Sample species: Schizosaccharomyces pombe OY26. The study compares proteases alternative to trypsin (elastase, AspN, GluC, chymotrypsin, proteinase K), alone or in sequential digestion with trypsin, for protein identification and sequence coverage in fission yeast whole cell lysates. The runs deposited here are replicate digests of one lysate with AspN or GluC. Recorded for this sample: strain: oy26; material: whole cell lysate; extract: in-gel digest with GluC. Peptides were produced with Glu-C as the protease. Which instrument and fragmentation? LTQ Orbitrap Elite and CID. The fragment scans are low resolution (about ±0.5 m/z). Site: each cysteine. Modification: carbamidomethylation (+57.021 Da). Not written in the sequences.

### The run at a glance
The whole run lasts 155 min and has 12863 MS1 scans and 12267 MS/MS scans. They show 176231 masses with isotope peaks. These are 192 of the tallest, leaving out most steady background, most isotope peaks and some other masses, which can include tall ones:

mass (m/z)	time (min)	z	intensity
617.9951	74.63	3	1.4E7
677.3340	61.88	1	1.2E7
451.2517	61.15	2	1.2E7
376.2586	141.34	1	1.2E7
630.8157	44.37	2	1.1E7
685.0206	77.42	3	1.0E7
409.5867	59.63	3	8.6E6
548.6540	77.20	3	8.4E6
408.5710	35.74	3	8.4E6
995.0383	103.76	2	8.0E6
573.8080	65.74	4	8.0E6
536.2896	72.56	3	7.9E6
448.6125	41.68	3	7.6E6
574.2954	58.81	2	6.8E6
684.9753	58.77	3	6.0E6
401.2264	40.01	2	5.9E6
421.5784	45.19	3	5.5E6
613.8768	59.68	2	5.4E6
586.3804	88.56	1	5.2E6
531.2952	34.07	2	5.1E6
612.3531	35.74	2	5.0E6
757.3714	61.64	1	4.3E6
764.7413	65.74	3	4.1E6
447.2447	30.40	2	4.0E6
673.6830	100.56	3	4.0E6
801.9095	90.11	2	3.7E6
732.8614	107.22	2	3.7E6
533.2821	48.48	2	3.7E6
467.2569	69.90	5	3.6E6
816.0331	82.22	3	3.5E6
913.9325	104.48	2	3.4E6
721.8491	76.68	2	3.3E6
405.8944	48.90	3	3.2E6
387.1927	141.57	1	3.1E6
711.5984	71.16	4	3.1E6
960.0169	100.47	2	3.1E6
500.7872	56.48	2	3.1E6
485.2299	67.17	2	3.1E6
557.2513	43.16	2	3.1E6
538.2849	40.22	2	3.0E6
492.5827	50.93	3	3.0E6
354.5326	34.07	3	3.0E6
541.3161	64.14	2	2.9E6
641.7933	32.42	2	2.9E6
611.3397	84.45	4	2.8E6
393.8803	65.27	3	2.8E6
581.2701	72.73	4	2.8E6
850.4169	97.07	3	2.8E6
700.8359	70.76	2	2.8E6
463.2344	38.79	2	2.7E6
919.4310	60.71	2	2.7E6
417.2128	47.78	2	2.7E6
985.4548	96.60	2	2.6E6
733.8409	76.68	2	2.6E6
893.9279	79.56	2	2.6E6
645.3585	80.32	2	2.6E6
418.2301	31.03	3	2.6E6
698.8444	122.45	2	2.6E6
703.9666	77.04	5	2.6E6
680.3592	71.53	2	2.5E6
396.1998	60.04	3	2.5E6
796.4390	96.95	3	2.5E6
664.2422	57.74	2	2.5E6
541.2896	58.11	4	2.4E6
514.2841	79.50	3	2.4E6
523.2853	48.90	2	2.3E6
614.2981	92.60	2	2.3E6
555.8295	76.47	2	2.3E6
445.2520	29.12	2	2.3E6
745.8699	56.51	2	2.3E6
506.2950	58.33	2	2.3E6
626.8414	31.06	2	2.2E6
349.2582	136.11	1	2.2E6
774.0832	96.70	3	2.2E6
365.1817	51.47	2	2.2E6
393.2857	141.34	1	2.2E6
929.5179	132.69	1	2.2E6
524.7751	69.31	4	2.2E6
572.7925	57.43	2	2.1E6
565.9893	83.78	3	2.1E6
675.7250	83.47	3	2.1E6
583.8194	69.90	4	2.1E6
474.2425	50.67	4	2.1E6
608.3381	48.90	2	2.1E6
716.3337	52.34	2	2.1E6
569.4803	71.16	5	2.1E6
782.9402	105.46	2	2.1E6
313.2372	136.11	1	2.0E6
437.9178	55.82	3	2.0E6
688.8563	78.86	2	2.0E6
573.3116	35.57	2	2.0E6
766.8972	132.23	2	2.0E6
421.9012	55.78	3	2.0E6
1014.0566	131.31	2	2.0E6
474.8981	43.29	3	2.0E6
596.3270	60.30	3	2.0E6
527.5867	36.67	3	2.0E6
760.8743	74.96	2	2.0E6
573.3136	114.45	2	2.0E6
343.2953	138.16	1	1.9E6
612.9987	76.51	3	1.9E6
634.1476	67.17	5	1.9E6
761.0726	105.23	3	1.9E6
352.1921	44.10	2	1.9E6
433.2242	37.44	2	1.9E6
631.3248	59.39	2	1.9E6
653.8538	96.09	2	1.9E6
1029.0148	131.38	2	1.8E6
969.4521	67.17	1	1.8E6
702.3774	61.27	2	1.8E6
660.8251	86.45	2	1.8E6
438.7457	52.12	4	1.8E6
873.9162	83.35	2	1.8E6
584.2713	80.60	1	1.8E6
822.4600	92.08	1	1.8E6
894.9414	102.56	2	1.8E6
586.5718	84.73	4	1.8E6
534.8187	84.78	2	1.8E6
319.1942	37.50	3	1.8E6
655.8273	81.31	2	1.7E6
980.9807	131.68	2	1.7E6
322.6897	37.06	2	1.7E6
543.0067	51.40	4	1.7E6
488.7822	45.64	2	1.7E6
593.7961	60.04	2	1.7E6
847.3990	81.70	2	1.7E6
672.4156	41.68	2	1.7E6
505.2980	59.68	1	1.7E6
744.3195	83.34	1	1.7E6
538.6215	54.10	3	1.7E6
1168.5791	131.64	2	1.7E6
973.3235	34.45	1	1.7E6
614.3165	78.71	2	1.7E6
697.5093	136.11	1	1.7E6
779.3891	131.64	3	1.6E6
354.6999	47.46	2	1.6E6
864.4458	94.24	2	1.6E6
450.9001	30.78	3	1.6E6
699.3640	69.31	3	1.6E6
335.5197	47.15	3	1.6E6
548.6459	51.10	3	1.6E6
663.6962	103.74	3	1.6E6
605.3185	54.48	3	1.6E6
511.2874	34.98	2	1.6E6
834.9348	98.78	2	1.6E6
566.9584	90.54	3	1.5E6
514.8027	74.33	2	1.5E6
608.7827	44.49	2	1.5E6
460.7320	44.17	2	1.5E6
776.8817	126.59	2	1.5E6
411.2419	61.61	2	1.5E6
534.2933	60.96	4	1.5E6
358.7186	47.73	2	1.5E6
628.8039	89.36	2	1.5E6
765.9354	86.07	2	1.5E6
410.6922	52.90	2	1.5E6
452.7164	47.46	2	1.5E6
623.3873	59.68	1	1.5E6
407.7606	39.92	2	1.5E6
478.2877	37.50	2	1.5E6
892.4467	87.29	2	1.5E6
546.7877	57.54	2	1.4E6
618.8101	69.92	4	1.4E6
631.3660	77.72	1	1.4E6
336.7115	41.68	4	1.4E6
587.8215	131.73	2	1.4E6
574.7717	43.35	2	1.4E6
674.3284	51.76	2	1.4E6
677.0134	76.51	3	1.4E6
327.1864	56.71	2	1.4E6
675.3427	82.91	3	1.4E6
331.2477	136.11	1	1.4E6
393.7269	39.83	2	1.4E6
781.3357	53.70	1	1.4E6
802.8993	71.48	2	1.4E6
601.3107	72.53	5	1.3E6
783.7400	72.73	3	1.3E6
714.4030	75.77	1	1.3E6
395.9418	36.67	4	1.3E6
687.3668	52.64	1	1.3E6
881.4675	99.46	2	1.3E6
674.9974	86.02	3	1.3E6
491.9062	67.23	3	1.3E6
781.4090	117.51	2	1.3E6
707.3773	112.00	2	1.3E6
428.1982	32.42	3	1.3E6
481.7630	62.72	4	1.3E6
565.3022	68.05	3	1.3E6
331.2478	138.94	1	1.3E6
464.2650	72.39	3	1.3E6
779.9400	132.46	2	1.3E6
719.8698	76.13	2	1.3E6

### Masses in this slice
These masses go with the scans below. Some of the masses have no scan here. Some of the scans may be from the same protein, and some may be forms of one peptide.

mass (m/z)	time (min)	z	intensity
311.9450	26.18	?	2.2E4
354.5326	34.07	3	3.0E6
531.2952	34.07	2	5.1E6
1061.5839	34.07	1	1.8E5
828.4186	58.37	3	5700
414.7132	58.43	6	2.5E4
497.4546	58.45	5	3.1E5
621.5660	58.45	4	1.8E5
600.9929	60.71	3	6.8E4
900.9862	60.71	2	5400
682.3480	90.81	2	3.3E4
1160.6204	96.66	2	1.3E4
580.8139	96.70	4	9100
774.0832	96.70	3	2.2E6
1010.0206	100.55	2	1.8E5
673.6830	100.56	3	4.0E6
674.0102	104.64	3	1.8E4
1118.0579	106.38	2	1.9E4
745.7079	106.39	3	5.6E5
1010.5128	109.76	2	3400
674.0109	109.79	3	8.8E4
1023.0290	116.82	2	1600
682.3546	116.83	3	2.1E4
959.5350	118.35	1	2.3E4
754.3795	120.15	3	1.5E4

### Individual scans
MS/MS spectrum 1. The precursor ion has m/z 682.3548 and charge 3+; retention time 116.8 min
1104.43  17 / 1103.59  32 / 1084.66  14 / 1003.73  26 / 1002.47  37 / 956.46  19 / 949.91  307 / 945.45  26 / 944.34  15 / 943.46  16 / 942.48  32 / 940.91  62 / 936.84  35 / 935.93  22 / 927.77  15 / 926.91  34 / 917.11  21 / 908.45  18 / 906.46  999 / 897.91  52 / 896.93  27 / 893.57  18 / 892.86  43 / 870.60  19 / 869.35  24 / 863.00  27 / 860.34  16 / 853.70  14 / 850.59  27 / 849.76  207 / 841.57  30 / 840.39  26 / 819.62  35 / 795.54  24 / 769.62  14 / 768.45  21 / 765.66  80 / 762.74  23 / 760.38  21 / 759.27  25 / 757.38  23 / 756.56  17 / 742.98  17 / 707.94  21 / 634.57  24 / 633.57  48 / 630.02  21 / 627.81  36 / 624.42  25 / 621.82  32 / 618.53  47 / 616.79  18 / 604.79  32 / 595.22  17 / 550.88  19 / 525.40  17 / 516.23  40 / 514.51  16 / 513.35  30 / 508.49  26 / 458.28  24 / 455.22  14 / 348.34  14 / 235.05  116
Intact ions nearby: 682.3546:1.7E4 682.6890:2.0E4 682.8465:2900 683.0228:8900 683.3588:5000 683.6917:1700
Identified fragments:
  235.05 y2
  516.23 y5
  707.94 b11++
  759.27 y7
  765.66 b12++
  795.54 b6
  849.76 b14++
  906.46 b15++
  917.11 y16++
  942.48 b7
  943.46 b7 iso1
  945.45 y8
  949.91 b16++
  1002.47 y9
  1103.59 y10
  1104.43 y10 iso1
Top hit: [+26.0157]-WNKLNLFTGWKDPALSE
Confidence: 0.85
From: Phosphoglycerate mutase (gpm1, P36623)

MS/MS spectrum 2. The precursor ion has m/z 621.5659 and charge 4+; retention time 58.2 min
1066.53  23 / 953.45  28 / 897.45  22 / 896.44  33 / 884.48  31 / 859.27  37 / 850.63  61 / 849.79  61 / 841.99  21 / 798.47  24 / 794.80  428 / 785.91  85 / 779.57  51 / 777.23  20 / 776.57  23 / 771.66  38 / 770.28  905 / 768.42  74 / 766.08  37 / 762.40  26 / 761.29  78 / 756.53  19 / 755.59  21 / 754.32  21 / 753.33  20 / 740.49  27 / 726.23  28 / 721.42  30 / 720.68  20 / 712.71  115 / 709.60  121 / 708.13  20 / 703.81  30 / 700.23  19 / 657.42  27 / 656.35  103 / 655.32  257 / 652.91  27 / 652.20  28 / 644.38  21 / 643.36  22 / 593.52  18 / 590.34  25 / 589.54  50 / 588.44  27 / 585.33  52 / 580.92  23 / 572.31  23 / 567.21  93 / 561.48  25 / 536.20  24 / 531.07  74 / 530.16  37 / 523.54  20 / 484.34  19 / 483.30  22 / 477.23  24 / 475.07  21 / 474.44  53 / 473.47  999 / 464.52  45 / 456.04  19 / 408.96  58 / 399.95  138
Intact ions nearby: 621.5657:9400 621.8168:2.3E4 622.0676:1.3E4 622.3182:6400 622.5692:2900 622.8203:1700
Identified fragments:
  473.47 y12+++ or y8++
  483.30 b3
  572.31 y5-H2O
  588.44 y10++
  655.32 b5
  656.35 b5 iso1
  709.60 y12++
  712.71 b12++
  766.08 y13++
  768.42 b6
  770.28 b13++
  794.80 y14++
  896.44 b7
  897.45 b7 iso1
  953.45 b8
  1066.53 b9
Top hit: RYYGDLQGLNKDDARKKWGAE
Confidence: 0.99
From: Phosphoglycerate mutase (gpm1, P36623)

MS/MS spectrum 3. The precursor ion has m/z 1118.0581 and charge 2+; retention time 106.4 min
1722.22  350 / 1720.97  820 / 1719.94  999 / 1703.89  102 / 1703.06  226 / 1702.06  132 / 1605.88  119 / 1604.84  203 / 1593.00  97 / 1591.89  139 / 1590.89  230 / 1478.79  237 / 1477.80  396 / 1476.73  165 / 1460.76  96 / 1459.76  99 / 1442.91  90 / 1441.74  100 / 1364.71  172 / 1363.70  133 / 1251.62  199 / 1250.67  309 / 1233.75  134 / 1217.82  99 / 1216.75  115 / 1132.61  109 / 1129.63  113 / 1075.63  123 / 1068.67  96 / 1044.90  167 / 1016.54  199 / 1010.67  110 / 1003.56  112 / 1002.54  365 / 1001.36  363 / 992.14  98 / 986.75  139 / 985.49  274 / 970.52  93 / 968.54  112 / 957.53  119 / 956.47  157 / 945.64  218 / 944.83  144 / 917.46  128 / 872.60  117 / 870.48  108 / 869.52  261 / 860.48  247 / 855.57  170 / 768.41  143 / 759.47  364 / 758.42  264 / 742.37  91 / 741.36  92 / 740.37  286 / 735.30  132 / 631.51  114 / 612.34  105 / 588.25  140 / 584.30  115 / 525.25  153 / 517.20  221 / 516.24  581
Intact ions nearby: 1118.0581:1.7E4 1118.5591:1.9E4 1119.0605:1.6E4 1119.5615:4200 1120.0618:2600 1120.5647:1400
Relative to scan 1, the neutral mass is about 190.06 Da heavier. Recurring here: scan 1's y5, y7, y8 and y9. Shifted by that mass: scan 1's b7 to 1132.61 (b9 here).
Identified fragments:
  516.24 y5
  740.37 b6-H2O
  758.42 b6
  759.47 y7
  872.60 b7
  945.64 y8
  968.54 b8-NH3
  985.49 b8 or y9-NH3
  1001.36 b17++ or y17-H2O++
  1002.54 y9
  1003.56 y9 iso1
  1132.61 b9
  1216.75 b10-NH3
  1217.82 b10-NH3 iso1
  1233.75 b10
  1250.67 y11
  1251.62 y11 iso1
  1363.70 y12
  1459.76 b12-NH3 or y13-H2O
  1476.73 b12
  1477.80 y13
  1478.79 y13 iso1
  1590.89 y14
  1591.89 y14 iso1
  1604.84 b13
  1605.88 b13 iso1
  1719.94 b14
  1720.97 b14 iso1
Top hit: SEWNKLNLFTGWKDPALSE
Confidence: 0.99
From: Phosphoglycerate mutase (gpm1, P36623)

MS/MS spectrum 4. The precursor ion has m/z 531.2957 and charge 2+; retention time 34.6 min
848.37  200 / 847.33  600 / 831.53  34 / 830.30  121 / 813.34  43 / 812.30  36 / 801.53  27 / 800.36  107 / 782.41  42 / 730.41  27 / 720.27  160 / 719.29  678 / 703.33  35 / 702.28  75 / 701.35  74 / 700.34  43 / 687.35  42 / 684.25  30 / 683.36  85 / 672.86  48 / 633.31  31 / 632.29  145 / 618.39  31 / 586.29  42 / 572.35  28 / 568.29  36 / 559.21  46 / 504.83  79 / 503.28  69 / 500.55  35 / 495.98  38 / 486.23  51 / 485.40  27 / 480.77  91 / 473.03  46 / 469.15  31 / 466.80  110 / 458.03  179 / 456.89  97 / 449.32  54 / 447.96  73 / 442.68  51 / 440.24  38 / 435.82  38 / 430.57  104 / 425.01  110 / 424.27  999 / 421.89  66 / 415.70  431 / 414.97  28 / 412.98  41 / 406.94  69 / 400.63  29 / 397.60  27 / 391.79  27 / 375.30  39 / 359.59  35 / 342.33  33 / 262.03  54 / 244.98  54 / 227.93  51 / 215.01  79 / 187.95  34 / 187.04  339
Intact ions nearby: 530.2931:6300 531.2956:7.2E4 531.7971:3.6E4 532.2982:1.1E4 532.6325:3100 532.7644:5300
Identified fragments:
  187.04 a2
  215.01 b2
  244.98 y2-NH3
  262.03 y2
  375.30 y3
  424.27 y7++
  458.03 b8++
  480.77 y8++
  486.23 y4-NH3
  503.28 y4
  559.21 b5
  632.29 y5
  633.31 y5 iso1
  687.35 b6
  701.35 y6-H2O
  702.28 y6-NH3
  703.33 y6-NH3 iso1
  719.29 y6
  720.27 y6 iso1
  782.41 b7-H2O
  800.36 b7
  801.53 b7 iso1
  830.30 y7-NH3
  847.33 y7
  848.37 y7 iso1
Top hit: TIKSEKLNE
Confidence: 0.99
From: Phosphoglycerate mutase (gpm1, P36623)

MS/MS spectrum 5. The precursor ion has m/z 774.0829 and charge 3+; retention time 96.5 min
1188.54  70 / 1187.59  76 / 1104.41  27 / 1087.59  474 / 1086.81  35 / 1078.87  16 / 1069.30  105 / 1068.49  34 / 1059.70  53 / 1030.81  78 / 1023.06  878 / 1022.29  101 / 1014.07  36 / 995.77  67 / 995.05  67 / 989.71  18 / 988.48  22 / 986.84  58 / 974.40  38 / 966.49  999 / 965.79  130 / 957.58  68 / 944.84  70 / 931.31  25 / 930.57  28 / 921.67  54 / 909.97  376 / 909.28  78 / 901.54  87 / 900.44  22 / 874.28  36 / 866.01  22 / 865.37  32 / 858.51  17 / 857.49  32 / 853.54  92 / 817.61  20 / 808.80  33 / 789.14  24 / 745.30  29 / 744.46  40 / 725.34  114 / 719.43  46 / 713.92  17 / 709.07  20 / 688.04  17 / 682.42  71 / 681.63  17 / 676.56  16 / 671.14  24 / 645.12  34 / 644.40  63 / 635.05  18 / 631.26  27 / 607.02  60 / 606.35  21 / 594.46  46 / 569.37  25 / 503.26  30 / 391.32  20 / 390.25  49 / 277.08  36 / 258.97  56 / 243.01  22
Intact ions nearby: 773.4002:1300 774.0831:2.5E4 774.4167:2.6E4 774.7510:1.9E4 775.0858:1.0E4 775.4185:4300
Identified fragments:
  277.08 y2
  390.25 y3
  503.26 y4
  594.46 b11++
  631.26 y10++
  709.07 b13++
  725.34 b19+++
  744.46 y6
  789.14 b14++
  865.37 y14++
  909.97 b16++
  966.49 b17++
  995.05 y17++
  1023.06 b18++
  1068.49 y18++
  1087.59 b19++
  1187.59 b11
  1188.54 b11 iso1
Top hit: IAFTSALQRAQKTCQIILEE
Confidence: 0.99
From: Phosphoglycerate mutase (gpm1, P36623)

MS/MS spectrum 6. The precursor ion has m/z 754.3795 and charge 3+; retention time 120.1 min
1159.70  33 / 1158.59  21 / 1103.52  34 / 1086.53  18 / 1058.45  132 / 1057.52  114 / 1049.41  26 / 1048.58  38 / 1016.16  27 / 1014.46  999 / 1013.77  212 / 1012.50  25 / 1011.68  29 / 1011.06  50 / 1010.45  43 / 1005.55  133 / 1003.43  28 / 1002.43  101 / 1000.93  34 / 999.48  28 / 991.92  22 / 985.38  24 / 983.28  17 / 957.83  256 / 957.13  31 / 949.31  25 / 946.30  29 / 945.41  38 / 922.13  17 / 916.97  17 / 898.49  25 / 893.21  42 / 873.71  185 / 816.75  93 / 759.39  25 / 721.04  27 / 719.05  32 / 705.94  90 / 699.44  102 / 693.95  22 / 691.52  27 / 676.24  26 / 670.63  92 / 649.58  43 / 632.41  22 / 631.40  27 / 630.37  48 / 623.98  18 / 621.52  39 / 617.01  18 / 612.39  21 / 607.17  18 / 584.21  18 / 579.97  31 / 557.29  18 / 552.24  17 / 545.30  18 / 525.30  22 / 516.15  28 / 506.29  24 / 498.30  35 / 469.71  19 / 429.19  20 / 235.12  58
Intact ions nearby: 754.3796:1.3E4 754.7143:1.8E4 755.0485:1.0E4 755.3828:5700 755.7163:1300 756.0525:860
Compared with scan 3, the neutral mass is about 26.02 Da heavier. The peaks in common include scan 3's y5, y7, y8 and y9. Moved by the same mass: scan 3's b7 to 898.49, b9 to 1158.59.
Identified fragments:
  235.12 y2
  429.19 b3
  498.30 y5-H2O
  506.29 b8++
  516.15 y5
  579.97 b9++
  630.37 b10++
  670.63 b17-H2O+++ or b17-NH3+++
  759.39 y7
  873.71 b14++
  898.49 b7
  945.41 y8
  946.30 y8 iso1
  957.83 b16++
  985.38 y9-NH3
  1002.43 y9
  1003.43 y9 iso1
  1014.46 b17++
  1057.52 b18++
  1103.52 y10
  1158.59 b9
Top hit: [+26.0157]-SEWNKLNLFTGWKDPALSE
Confidence: 0.80
From: Phosphoglycerate mutase (gpm1, P36623), if the peptide is right

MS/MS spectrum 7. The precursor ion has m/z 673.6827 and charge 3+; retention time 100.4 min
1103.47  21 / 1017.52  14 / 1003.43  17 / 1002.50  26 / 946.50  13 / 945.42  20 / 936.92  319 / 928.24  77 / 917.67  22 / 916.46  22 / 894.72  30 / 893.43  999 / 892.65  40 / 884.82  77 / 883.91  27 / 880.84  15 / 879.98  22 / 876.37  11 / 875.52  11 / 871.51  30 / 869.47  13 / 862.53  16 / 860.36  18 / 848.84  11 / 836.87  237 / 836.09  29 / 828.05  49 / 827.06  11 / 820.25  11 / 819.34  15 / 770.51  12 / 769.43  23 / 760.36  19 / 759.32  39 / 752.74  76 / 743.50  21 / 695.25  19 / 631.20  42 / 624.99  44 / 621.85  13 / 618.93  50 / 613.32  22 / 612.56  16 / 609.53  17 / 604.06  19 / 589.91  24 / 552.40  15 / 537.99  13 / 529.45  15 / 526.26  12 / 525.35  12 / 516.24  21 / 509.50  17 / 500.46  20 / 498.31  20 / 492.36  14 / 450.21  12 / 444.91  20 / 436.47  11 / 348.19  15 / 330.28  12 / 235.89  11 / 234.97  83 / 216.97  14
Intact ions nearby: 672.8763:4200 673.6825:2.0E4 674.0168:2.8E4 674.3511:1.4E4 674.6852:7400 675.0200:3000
Compared with scan 1, this peptide measures about 26.02 Da lighter. The peaks in common include scan 1's y2, y5, y7, y8, y9 and y10. Shifted by that mass, divided by the ion's charge: that scan's b6 to 769.43, b7 to 916.46, b14++ to 836.87, b15++ to 893.43, b16++ to 936.92.
Identified fragments:
  234.97 y2
  498.31 y5-H2O
  516.24 y5
  613.32 y6-H2O
  631.20 y6
  743.50 b12-H2O++
  759.32 y7
  760.36 y7 iso1
  769.43 b6
  770.51 b6 iso1
  836.87 b14++
  883.91 b15-H2O++
  893.43 b15++
  916.46 b7
  936.92 b16++
  945.42 y8
  946.50 y8 iso1
  1002.50 y9
  1003.43 y9 iso1
  1103.47 y10
Top hit: WNKLNLFTGWKDPALSE
Confidence: 0.99
From: Phosphoglycerate mutase (gpm1, P36623)

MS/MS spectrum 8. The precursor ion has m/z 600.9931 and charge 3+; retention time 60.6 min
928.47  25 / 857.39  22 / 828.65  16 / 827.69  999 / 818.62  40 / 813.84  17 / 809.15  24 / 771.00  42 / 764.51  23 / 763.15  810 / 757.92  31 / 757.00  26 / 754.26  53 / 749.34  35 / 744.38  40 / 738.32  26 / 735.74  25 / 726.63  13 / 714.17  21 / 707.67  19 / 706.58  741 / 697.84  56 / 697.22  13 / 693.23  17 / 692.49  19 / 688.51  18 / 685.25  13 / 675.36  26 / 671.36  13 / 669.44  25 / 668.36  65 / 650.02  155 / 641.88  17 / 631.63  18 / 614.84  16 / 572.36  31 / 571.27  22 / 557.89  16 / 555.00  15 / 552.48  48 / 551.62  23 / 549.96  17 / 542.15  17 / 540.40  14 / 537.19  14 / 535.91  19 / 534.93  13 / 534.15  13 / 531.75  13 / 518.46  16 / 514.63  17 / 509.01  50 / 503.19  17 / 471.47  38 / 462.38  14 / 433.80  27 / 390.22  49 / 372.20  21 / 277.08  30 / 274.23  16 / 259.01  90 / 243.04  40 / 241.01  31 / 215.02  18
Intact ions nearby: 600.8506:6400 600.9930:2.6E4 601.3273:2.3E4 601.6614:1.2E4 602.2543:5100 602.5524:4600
Relative to scan 5, this peptide measures about 519.27 Da lighter. Recurring here: scan 5's y2, y3 and y6. Shifted by that mass, divided by the ion's charge: scan 5's b11 to 668.36 (b6 here), b16++ to 650.02 (b11++ here), b17++ to 706.58 (b12++ here), b18++ to 763.15 (b13++ here), b19++ to 827.69 (b14++ here).
Identified fragments:
  259.01 y2-H2O
  277.08 y2
  372.20 y3-H2O
  390.22 y3
  650.02 b11++
  668.36 b6
  669.44 b6 iso1
  706.58 b12++
  744.38 y6
  763.15 b13++
  809.15 y13++
  827.69 b14++
Top hit: ALQRAQKTCQIILEE
Confidence: 0.99
From: Phosphoglycerate mutase (gpm1, P36623)

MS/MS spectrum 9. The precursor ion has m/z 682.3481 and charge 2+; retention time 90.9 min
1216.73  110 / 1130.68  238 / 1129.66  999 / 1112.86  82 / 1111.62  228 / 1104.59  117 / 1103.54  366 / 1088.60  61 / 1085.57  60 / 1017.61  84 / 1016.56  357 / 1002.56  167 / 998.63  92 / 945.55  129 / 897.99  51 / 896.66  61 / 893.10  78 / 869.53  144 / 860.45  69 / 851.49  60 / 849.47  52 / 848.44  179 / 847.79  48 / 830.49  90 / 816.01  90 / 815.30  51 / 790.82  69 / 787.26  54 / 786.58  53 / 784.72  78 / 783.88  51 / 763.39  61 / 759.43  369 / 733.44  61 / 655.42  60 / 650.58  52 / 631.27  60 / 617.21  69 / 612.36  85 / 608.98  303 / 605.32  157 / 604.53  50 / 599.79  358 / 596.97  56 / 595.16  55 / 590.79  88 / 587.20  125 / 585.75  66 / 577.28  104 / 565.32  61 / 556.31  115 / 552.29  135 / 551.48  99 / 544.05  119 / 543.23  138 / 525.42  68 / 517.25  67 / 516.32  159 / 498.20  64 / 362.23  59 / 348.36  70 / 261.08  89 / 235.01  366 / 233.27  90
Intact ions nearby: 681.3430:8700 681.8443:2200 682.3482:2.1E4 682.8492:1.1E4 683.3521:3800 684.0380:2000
Against scan 7, this peptide measures about 655.34 Da lighter. The peaks in common include that scan's y2, y5, y6, y7, y9 and y10. Moved by the same mass, divided by the ion's charge: that scan's b7 to 261.08 (b2 here), b16++ to 608.98 (b11++ here).
Identified fragments:
  233.27 a2
  235.01 y2
  261.08 b2
  348.36 y3
  362.23 b3
  498.20 y5-H2O
  516.32 y5
  517.25 y5 iso1
  552.29 y10++
  577.28 a5
  587.20 b5-H2O
  605.32 b5
  608.98 b11++
  631.27 y6
  733.44 b6
  759.43 y7
  830.49 b7-H2O
  848.44 b7
  849.47 b7 iso1
  945.55 y8 or b8
  998.63 b9-H2O
  1002.56 y9
  1016.56 b9
  1017.61 b9 iso1
  1085.57 y10-H2O
  1103.54 y10
  1104.59 y10 iso1
  1111.62 b10-H2O
  1129.66 b10
  1130.68 b10 iso1
  1216.73 b11
Top hit: LFTGWKDPALSE
Confidence: 0.99
From: Phosphoglycerate mutase (gpm1, P36623)

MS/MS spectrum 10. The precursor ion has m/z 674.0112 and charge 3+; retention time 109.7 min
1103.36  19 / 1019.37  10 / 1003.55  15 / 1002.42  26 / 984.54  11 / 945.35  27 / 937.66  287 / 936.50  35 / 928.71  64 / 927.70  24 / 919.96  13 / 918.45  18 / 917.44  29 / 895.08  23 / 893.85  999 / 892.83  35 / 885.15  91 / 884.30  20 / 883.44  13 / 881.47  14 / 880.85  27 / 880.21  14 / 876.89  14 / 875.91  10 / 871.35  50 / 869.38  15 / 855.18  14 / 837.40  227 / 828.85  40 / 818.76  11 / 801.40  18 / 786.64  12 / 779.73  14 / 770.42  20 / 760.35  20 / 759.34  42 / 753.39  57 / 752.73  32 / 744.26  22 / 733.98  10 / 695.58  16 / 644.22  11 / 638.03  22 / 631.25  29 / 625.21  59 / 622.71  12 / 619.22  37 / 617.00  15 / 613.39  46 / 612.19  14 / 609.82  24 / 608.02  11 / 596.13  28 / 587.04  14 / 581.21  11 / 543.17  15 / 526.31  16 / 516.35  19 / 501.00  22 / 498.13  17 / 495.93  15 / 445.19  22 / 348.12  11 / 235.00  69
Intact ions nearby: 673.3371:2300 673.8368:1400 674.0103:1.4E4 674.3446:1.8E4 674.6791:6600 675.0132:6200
Against scan 7, the neutral mass is about 0.99 Da heavier. Shared peaks include scan 7's b15++, y2, y7, y8 and y9.
Identified fragments:
  235.00 y2
  752.73 b12++
  759.34 y7
  760.35 y7 iso1
  837.40 b14++
  885.15 b15-NH3++
  893.85 b15++
  945.35 y8
  1002.42 y9
  1003.55 y9 iso1
Top hit: WN[+0.9840]KLNLFTGWKDPALSE
Confidence: 0.85
Other contenders: WNKLN[+0.9840]LFTGWKDPALSE (0.10)
From: Phosphoglycerate mutase (gpm1, P36623)

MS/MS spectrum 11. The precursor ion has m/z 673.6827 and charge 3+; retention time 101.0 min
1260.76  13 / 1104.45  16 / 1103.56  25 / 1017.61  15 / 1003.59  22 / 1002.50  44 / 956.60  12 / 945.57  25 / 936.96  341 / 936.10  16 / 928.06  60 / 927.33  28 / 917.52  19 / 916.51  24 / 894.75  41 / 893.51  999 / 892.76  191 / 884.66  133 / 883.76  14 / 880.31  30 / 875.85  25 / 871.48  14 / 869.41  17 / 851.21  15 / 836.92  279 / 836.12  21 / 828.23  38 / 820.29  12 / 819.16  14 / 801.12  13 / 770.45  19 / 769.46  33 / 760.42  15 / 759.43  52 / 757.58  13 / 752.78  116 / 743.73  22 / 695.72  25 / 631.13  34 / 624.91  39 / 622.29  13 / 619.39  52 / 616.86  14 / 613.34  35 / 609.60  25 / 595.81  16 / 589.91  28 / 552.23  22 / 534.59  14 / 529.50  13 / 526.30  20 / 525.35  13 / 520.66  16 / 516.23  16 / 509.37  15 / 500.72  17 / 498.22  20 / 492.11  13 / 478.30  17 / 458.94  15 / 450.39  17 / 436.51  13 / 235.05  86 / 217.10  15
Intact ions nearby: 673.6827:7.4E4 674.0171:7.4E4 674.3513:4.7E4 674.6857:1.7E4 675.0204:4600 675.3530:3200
The same precursor as scan 7. Recurring here: scan 7's b7, b14++, b16++, y2, y7, y8, y9 and y10.
Identified fragments:
  235.05 y2
  613.34 y6-H2O
  752.78 b12++
  759.43 y7
  760.42 y7 iso1
  769.46 b6
  770.45 b6 iso1
  836.92 b14++
  884.66 b15-NH3++
  892.76 b15++
  916.51 b7
  936.96 b16++
  945.57 y8
  1002.50 y9
  1003.59 y9 iso1
  1017.61 b8
  1103.56 y10
  1104.45 y10 iso1
Top hit: WNKLNLFTGWKDPALSE
Confidence: 0.99
From: Phosphoglycerate mutase (gpm1, P36623)

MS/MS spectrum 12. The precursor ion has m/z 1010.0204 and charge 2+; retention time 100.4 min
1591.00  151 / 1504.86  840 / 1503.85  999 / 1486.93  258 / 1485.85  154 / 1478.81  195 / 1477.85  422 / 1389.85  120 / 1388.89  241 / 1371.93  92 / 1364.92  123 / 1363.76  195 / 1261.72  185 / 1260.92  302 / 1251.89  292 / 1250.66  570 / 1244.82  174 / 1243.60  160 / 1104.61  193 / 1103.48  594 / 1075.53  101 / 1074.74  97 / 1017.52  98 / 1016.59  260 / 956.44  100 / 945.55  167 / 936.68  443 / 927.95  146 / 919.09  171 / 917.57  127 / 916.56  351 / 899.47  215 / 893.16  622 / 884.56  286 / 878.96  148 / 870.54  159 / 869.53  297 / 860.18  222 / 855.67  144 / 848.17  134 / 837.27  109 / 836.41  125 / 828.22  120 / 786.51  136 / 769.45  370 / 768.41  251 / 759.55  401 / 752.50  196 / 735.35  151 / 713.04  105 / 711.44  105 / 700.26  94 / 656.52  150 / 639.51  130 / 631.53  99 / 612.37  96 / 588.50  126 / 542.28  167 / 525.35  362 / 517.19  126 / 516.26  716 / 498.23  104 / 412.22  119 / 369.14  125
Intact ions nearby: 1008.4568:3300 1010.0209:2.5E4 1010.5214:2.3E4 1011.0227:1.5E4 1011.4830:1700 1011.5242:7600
The same neutral mass as scan 7, at another charge and at about the same time. Recurring here: scan 7's b7, b15++, b16++, y5, y6, y7, y8 and y10.
Identified fragments:
  412.22 b3-NH3
  498.23 y5-H2O
  516.26 y5
  517.19 y5 iso1
  525.35 b4-NH3
  542.28 b4
  631.53 y6
  639.51 b5-NH3
  656.52 b5
  752.50 b6-NH3
  759.55 y7
  769.45 b6
  860.18 y15++
  893.16 b15++
  899.47 b7-NH3
  916.56 b7
  917.57 b7 iso1
  936.68 b16++
  945.55 y8
  1074.74 b9
  1103.48 y10
  1104.61 y10 iso1
  1243.60 b10-NH3
  1250.66 y11
  1260.92 b10
  1363.76 y12
  1364.92 y12 iso1
  1371.93 b11-NH3
  1388.89 b11
  1389.85 b11 iso1
  1477.85 y13
  1478.81 y13 iso1
  1485.85 b12-H2O
  1486.93 b12-NH3
  1503.85 b12
  1504.86 b12 iso1
  1591.00 y14
Top hit: WNKLNLFTGWKDPALSE
Confidence: 0.99
From: Phosphoglycerate mutase (gpm1, P36623)

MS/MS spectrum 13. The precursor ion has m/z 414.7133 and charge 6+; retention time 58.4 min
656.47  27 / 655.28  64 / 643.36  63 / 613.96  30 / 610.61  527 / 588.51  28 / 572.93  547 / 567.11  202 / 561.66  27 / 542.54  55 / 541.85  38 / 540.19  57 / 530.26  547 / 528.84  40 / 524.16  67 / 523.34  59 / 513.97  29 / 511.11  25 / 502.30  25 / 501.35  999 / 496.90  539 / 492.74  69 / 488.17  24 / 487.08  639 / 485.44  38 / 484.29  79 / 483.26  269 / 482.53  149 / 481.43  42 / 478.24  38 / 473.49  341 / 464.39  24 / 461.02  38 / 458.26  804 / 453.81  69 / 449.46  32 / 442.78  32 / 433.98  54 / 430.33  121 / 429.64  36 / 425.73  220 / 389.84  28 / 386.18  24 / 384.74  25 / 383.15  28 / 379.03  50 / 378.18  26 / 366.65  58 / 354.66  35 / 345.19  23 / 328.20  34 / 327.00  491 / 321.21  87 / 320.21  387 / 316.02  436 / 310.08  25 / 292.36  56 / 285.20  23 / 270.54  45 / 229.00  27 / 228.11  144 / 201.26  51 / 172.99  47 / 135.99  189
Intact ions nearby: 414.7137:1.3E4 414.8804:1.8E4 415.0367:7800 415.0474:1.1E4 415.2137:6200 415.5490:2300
Identified fragments:
  135.99 immonium Y
  320.21 b2
  473.49 y12+++ or y8++
  483.26 b3
  484.29 b3 iso1
  530.26 y14+++
  540.19 b4
  572.93 y15+++
  610.61 y16+++
  655.28 b5
  656.47 b5 iso1
Top hit: RYYGDLQGLNKDDARKKWGAE
Confidence: 0.99
From: Phosphoglycerate mutase (gpm1, P36623)

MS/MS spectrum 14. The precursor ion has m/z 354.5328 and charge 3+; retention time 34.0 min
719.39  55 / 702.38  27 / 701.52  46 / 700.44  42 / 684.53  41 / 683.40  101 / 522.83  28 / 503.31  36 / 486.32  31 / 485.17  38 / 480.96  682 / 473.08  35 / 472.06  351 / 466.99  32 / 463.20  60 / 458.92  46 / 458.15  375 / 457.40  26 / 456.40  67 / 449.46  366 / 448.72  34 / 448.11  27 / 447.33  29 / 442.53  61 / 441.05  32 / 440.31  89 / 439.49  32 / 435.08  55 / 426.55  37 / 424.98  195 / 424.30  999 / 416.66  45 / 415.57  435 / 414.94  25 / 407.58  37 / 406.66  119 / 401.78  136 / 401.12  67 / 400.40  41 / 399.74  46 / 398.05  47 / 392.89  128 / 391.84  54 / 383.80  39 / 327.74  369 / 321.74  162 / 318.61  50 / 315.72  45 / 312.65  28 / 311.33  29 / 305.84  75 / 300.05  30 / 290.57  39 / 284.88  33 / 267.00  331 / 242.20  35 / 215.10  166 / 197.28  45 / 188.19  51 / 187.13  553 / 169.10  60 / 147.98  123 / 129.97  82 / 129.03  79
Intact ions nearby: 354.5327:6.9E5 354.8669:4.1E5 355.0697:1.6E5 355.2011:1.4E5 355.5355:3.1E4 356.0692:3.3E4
Same neutral mass as scan 4, at another charge. The peaks in common include scan 4's b2, b8++, y4, y6, y7++ and y8++.
Identified fragments:
  129.97 y1-H2O
  147.98 y1
  187.13 a2
  215.10 b2
  424.30 y7++
  458.15 b8++
  480.96 y8++
  503.31 y4
  719.39 y6
Top hit: TIKSEKLNE
Confidence: 0.99
From: Phosphoglycerate mutase (gpm1, P36623)

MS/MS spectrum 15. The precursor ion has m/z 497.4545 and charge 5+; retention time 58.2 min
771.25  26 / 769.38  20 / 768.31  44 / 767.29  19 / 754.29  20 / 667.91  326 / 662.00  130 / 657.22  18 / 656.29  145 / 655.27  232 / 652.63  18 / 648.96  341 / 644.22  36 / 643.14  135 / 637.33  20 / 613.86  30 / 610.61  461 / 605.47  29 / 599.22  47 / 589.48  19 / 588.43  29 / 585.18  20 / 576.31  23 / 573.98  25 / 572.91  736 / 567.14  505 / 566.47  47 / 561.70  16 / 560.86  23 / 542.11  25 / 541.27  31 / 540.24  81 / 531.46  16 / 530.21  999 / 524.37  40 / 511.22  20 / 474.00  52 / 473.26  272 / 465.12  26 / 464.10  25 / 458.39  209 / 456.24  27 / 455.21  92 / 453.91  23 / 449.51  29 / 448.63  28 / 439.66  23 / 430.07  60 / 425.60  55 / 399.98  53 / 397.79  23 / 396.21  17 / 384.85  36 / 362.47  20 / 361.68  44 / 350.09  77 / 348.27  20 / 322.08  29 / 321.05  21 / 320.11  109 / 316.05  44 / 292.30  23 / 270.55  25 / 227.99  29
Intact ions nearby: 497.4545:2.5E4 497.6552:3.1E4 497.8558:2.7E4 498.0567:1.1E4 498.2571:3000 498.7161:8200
Same neutral mass as scan 13, in a different charge state and at about the same time. Shared peaks include that scan's b2, b4, b5, y14+++, y15+++ and y16+++.
Identified fragments:
  320.11 b2
  455.21 a3
  473.26 y8++ or y12+++
  530.21 y14+++
  540.24 b4
  541.27 b4 iso1
  572.91 y15+++
  610.61 y16+++
  648.96 y17+++
  655.27 b5
  667.91 y18+++
  768.31 b6
  769.38 b6 iso1
Top hit: RYYGDLQGLNKDDARKKWGAE
Confidence: 0.99
From: Phosphoglycerate mutase (gpm1, P36623)

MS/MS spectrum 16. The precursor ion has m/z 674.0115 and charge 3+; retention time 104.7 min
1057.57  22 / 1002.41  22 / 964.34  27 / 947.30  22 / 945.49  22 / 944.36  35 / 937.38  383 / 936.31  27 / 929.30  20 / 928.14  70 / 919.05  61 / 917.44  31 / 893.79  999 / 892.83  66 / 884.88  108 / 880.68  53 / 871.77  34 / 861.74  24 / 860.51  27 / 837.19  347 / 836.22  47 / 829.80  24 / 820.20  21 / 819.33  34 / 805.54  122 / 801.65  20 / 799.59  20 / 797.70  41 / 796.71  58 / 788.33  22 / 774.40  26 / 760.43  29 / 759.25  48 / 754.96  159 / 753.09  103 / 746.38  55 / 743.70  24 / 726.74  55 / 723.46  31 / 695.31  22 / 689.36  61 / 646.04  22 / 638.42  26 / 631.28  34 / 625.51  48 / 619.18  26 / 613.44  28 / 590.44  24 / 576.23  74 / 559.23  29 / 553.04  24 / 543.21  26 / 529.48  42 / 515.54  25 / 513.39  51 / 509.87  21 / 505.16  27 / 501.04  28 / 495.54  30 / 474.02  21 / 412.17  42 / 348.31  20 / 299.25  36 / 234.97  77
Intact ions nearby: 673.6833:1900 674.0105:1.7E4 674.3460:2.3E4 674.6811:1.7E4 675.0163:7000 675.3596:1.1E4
The same precursor as scan 10, but 5 min earlier. A modification may sit on another residue here, which would move the fragments between the two sites. Shared peaks include that scan's b12++, b14++, b15++, y2, y7 and y9.
Identified fragments:
  234.97 y2
  348.31 y3
  753.09 b12++
  759.25 y7
  760.43 y7 iso1
  837.19 b14++
  860.51 y15++
  884.88 b15-H2O++ or b15-NH3++
  893.79 b15++
  937.38 b16++
  1002.41 y9
Top hit: WNKLN[+0.9840]LFTGWKDPALSE
Confidence: 0.60
Other contenders: WN[+0.9840]KLNLFTGWKDPALSE (0.25)
From: Phosphoglycerate mutase (gpm1, P36623)

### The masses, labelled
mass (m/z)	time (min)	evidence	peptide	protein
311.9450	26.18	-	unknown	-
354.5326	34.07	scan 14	TIKSEKLNE	gpm1
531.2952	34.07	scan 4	TIKSEKLNE	gpm1
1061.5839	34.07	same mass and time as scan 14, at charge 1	TIKSEKLNE	gpm1
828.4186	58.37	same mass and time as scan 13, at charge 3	RYYGDLQGLNKDDARKKWGAE	gpm1
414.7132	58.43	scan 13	RYYGDLQGLNKDDARKKWGAE	gpm1
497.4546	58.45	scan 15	RYYGDLQGLNKDDARKKWGAE	gpm1
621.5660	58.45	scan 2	RYYGDLQGLNKDDARKKWGAE	gpm1
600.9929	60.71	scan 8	ALQRAQKTCQIILEE	gpm1
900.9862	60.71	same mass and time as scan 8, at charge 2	ALQRAQKTCQIILEE	gpm1
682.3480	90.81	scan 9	LFTGWKDPALSE	gpm1
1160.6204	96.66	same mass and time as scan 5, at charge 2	IAFTSALQRAQKTCQIILEE	gpm1
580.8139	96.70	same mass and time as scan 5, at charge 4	IAFTSALQRAQKTCQIILEE	gpm1
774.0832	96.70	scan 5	IAFTSALQRAQKTCQIILEE	gpm1
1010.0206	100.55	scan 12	WNKLNLFTGWKDPALSE	gpm1
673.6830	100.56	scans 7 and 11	WNKLNLFTGWKDPALSE	gpm1
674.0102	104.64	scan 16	WNKLN[+0.9840]LFTGWKDPALSE (site uncertain)	gpm1
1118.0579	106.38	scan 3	SEWNKLNLFTGWKDPALSE	gpm1
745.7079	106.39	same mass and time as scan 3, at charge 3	SEWNKLNLFTGWKDPALSE	gpm1
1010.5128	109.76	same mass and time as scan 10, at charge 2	WN[+0.9840]KLNLFTGWKDPALSE (site uncertain)	gpm1
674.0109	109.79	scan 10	WN[+0.9840]KLNLFTGWKDPALSE (site uncertain)	gpm1
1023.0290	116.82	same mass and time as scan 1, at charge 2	[+26.0157]-WNKLNLFTGWKDPALSE	gpm1
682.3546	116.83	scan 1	[+26.0157]-WNKLNLFTGWKDPALSE	gpm1
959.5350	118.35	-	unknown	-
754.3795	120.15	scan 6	[+26.0157]-SEWNKLNLFTGWKDPALSE (uncertain)	gpm1, if the peptide is right

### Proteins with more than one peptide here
- Scans 1, 2, 3, 4, 5, 7, 8, 9, 10, 11, 12, 13, 14, 15 and 16: 7 peptides of Phosphoglycerate mutase (gpm1, P36623). These scans cover residues 18-36, 58-77 and 85-114 of its 211 residues. Scan 6 may belong here too.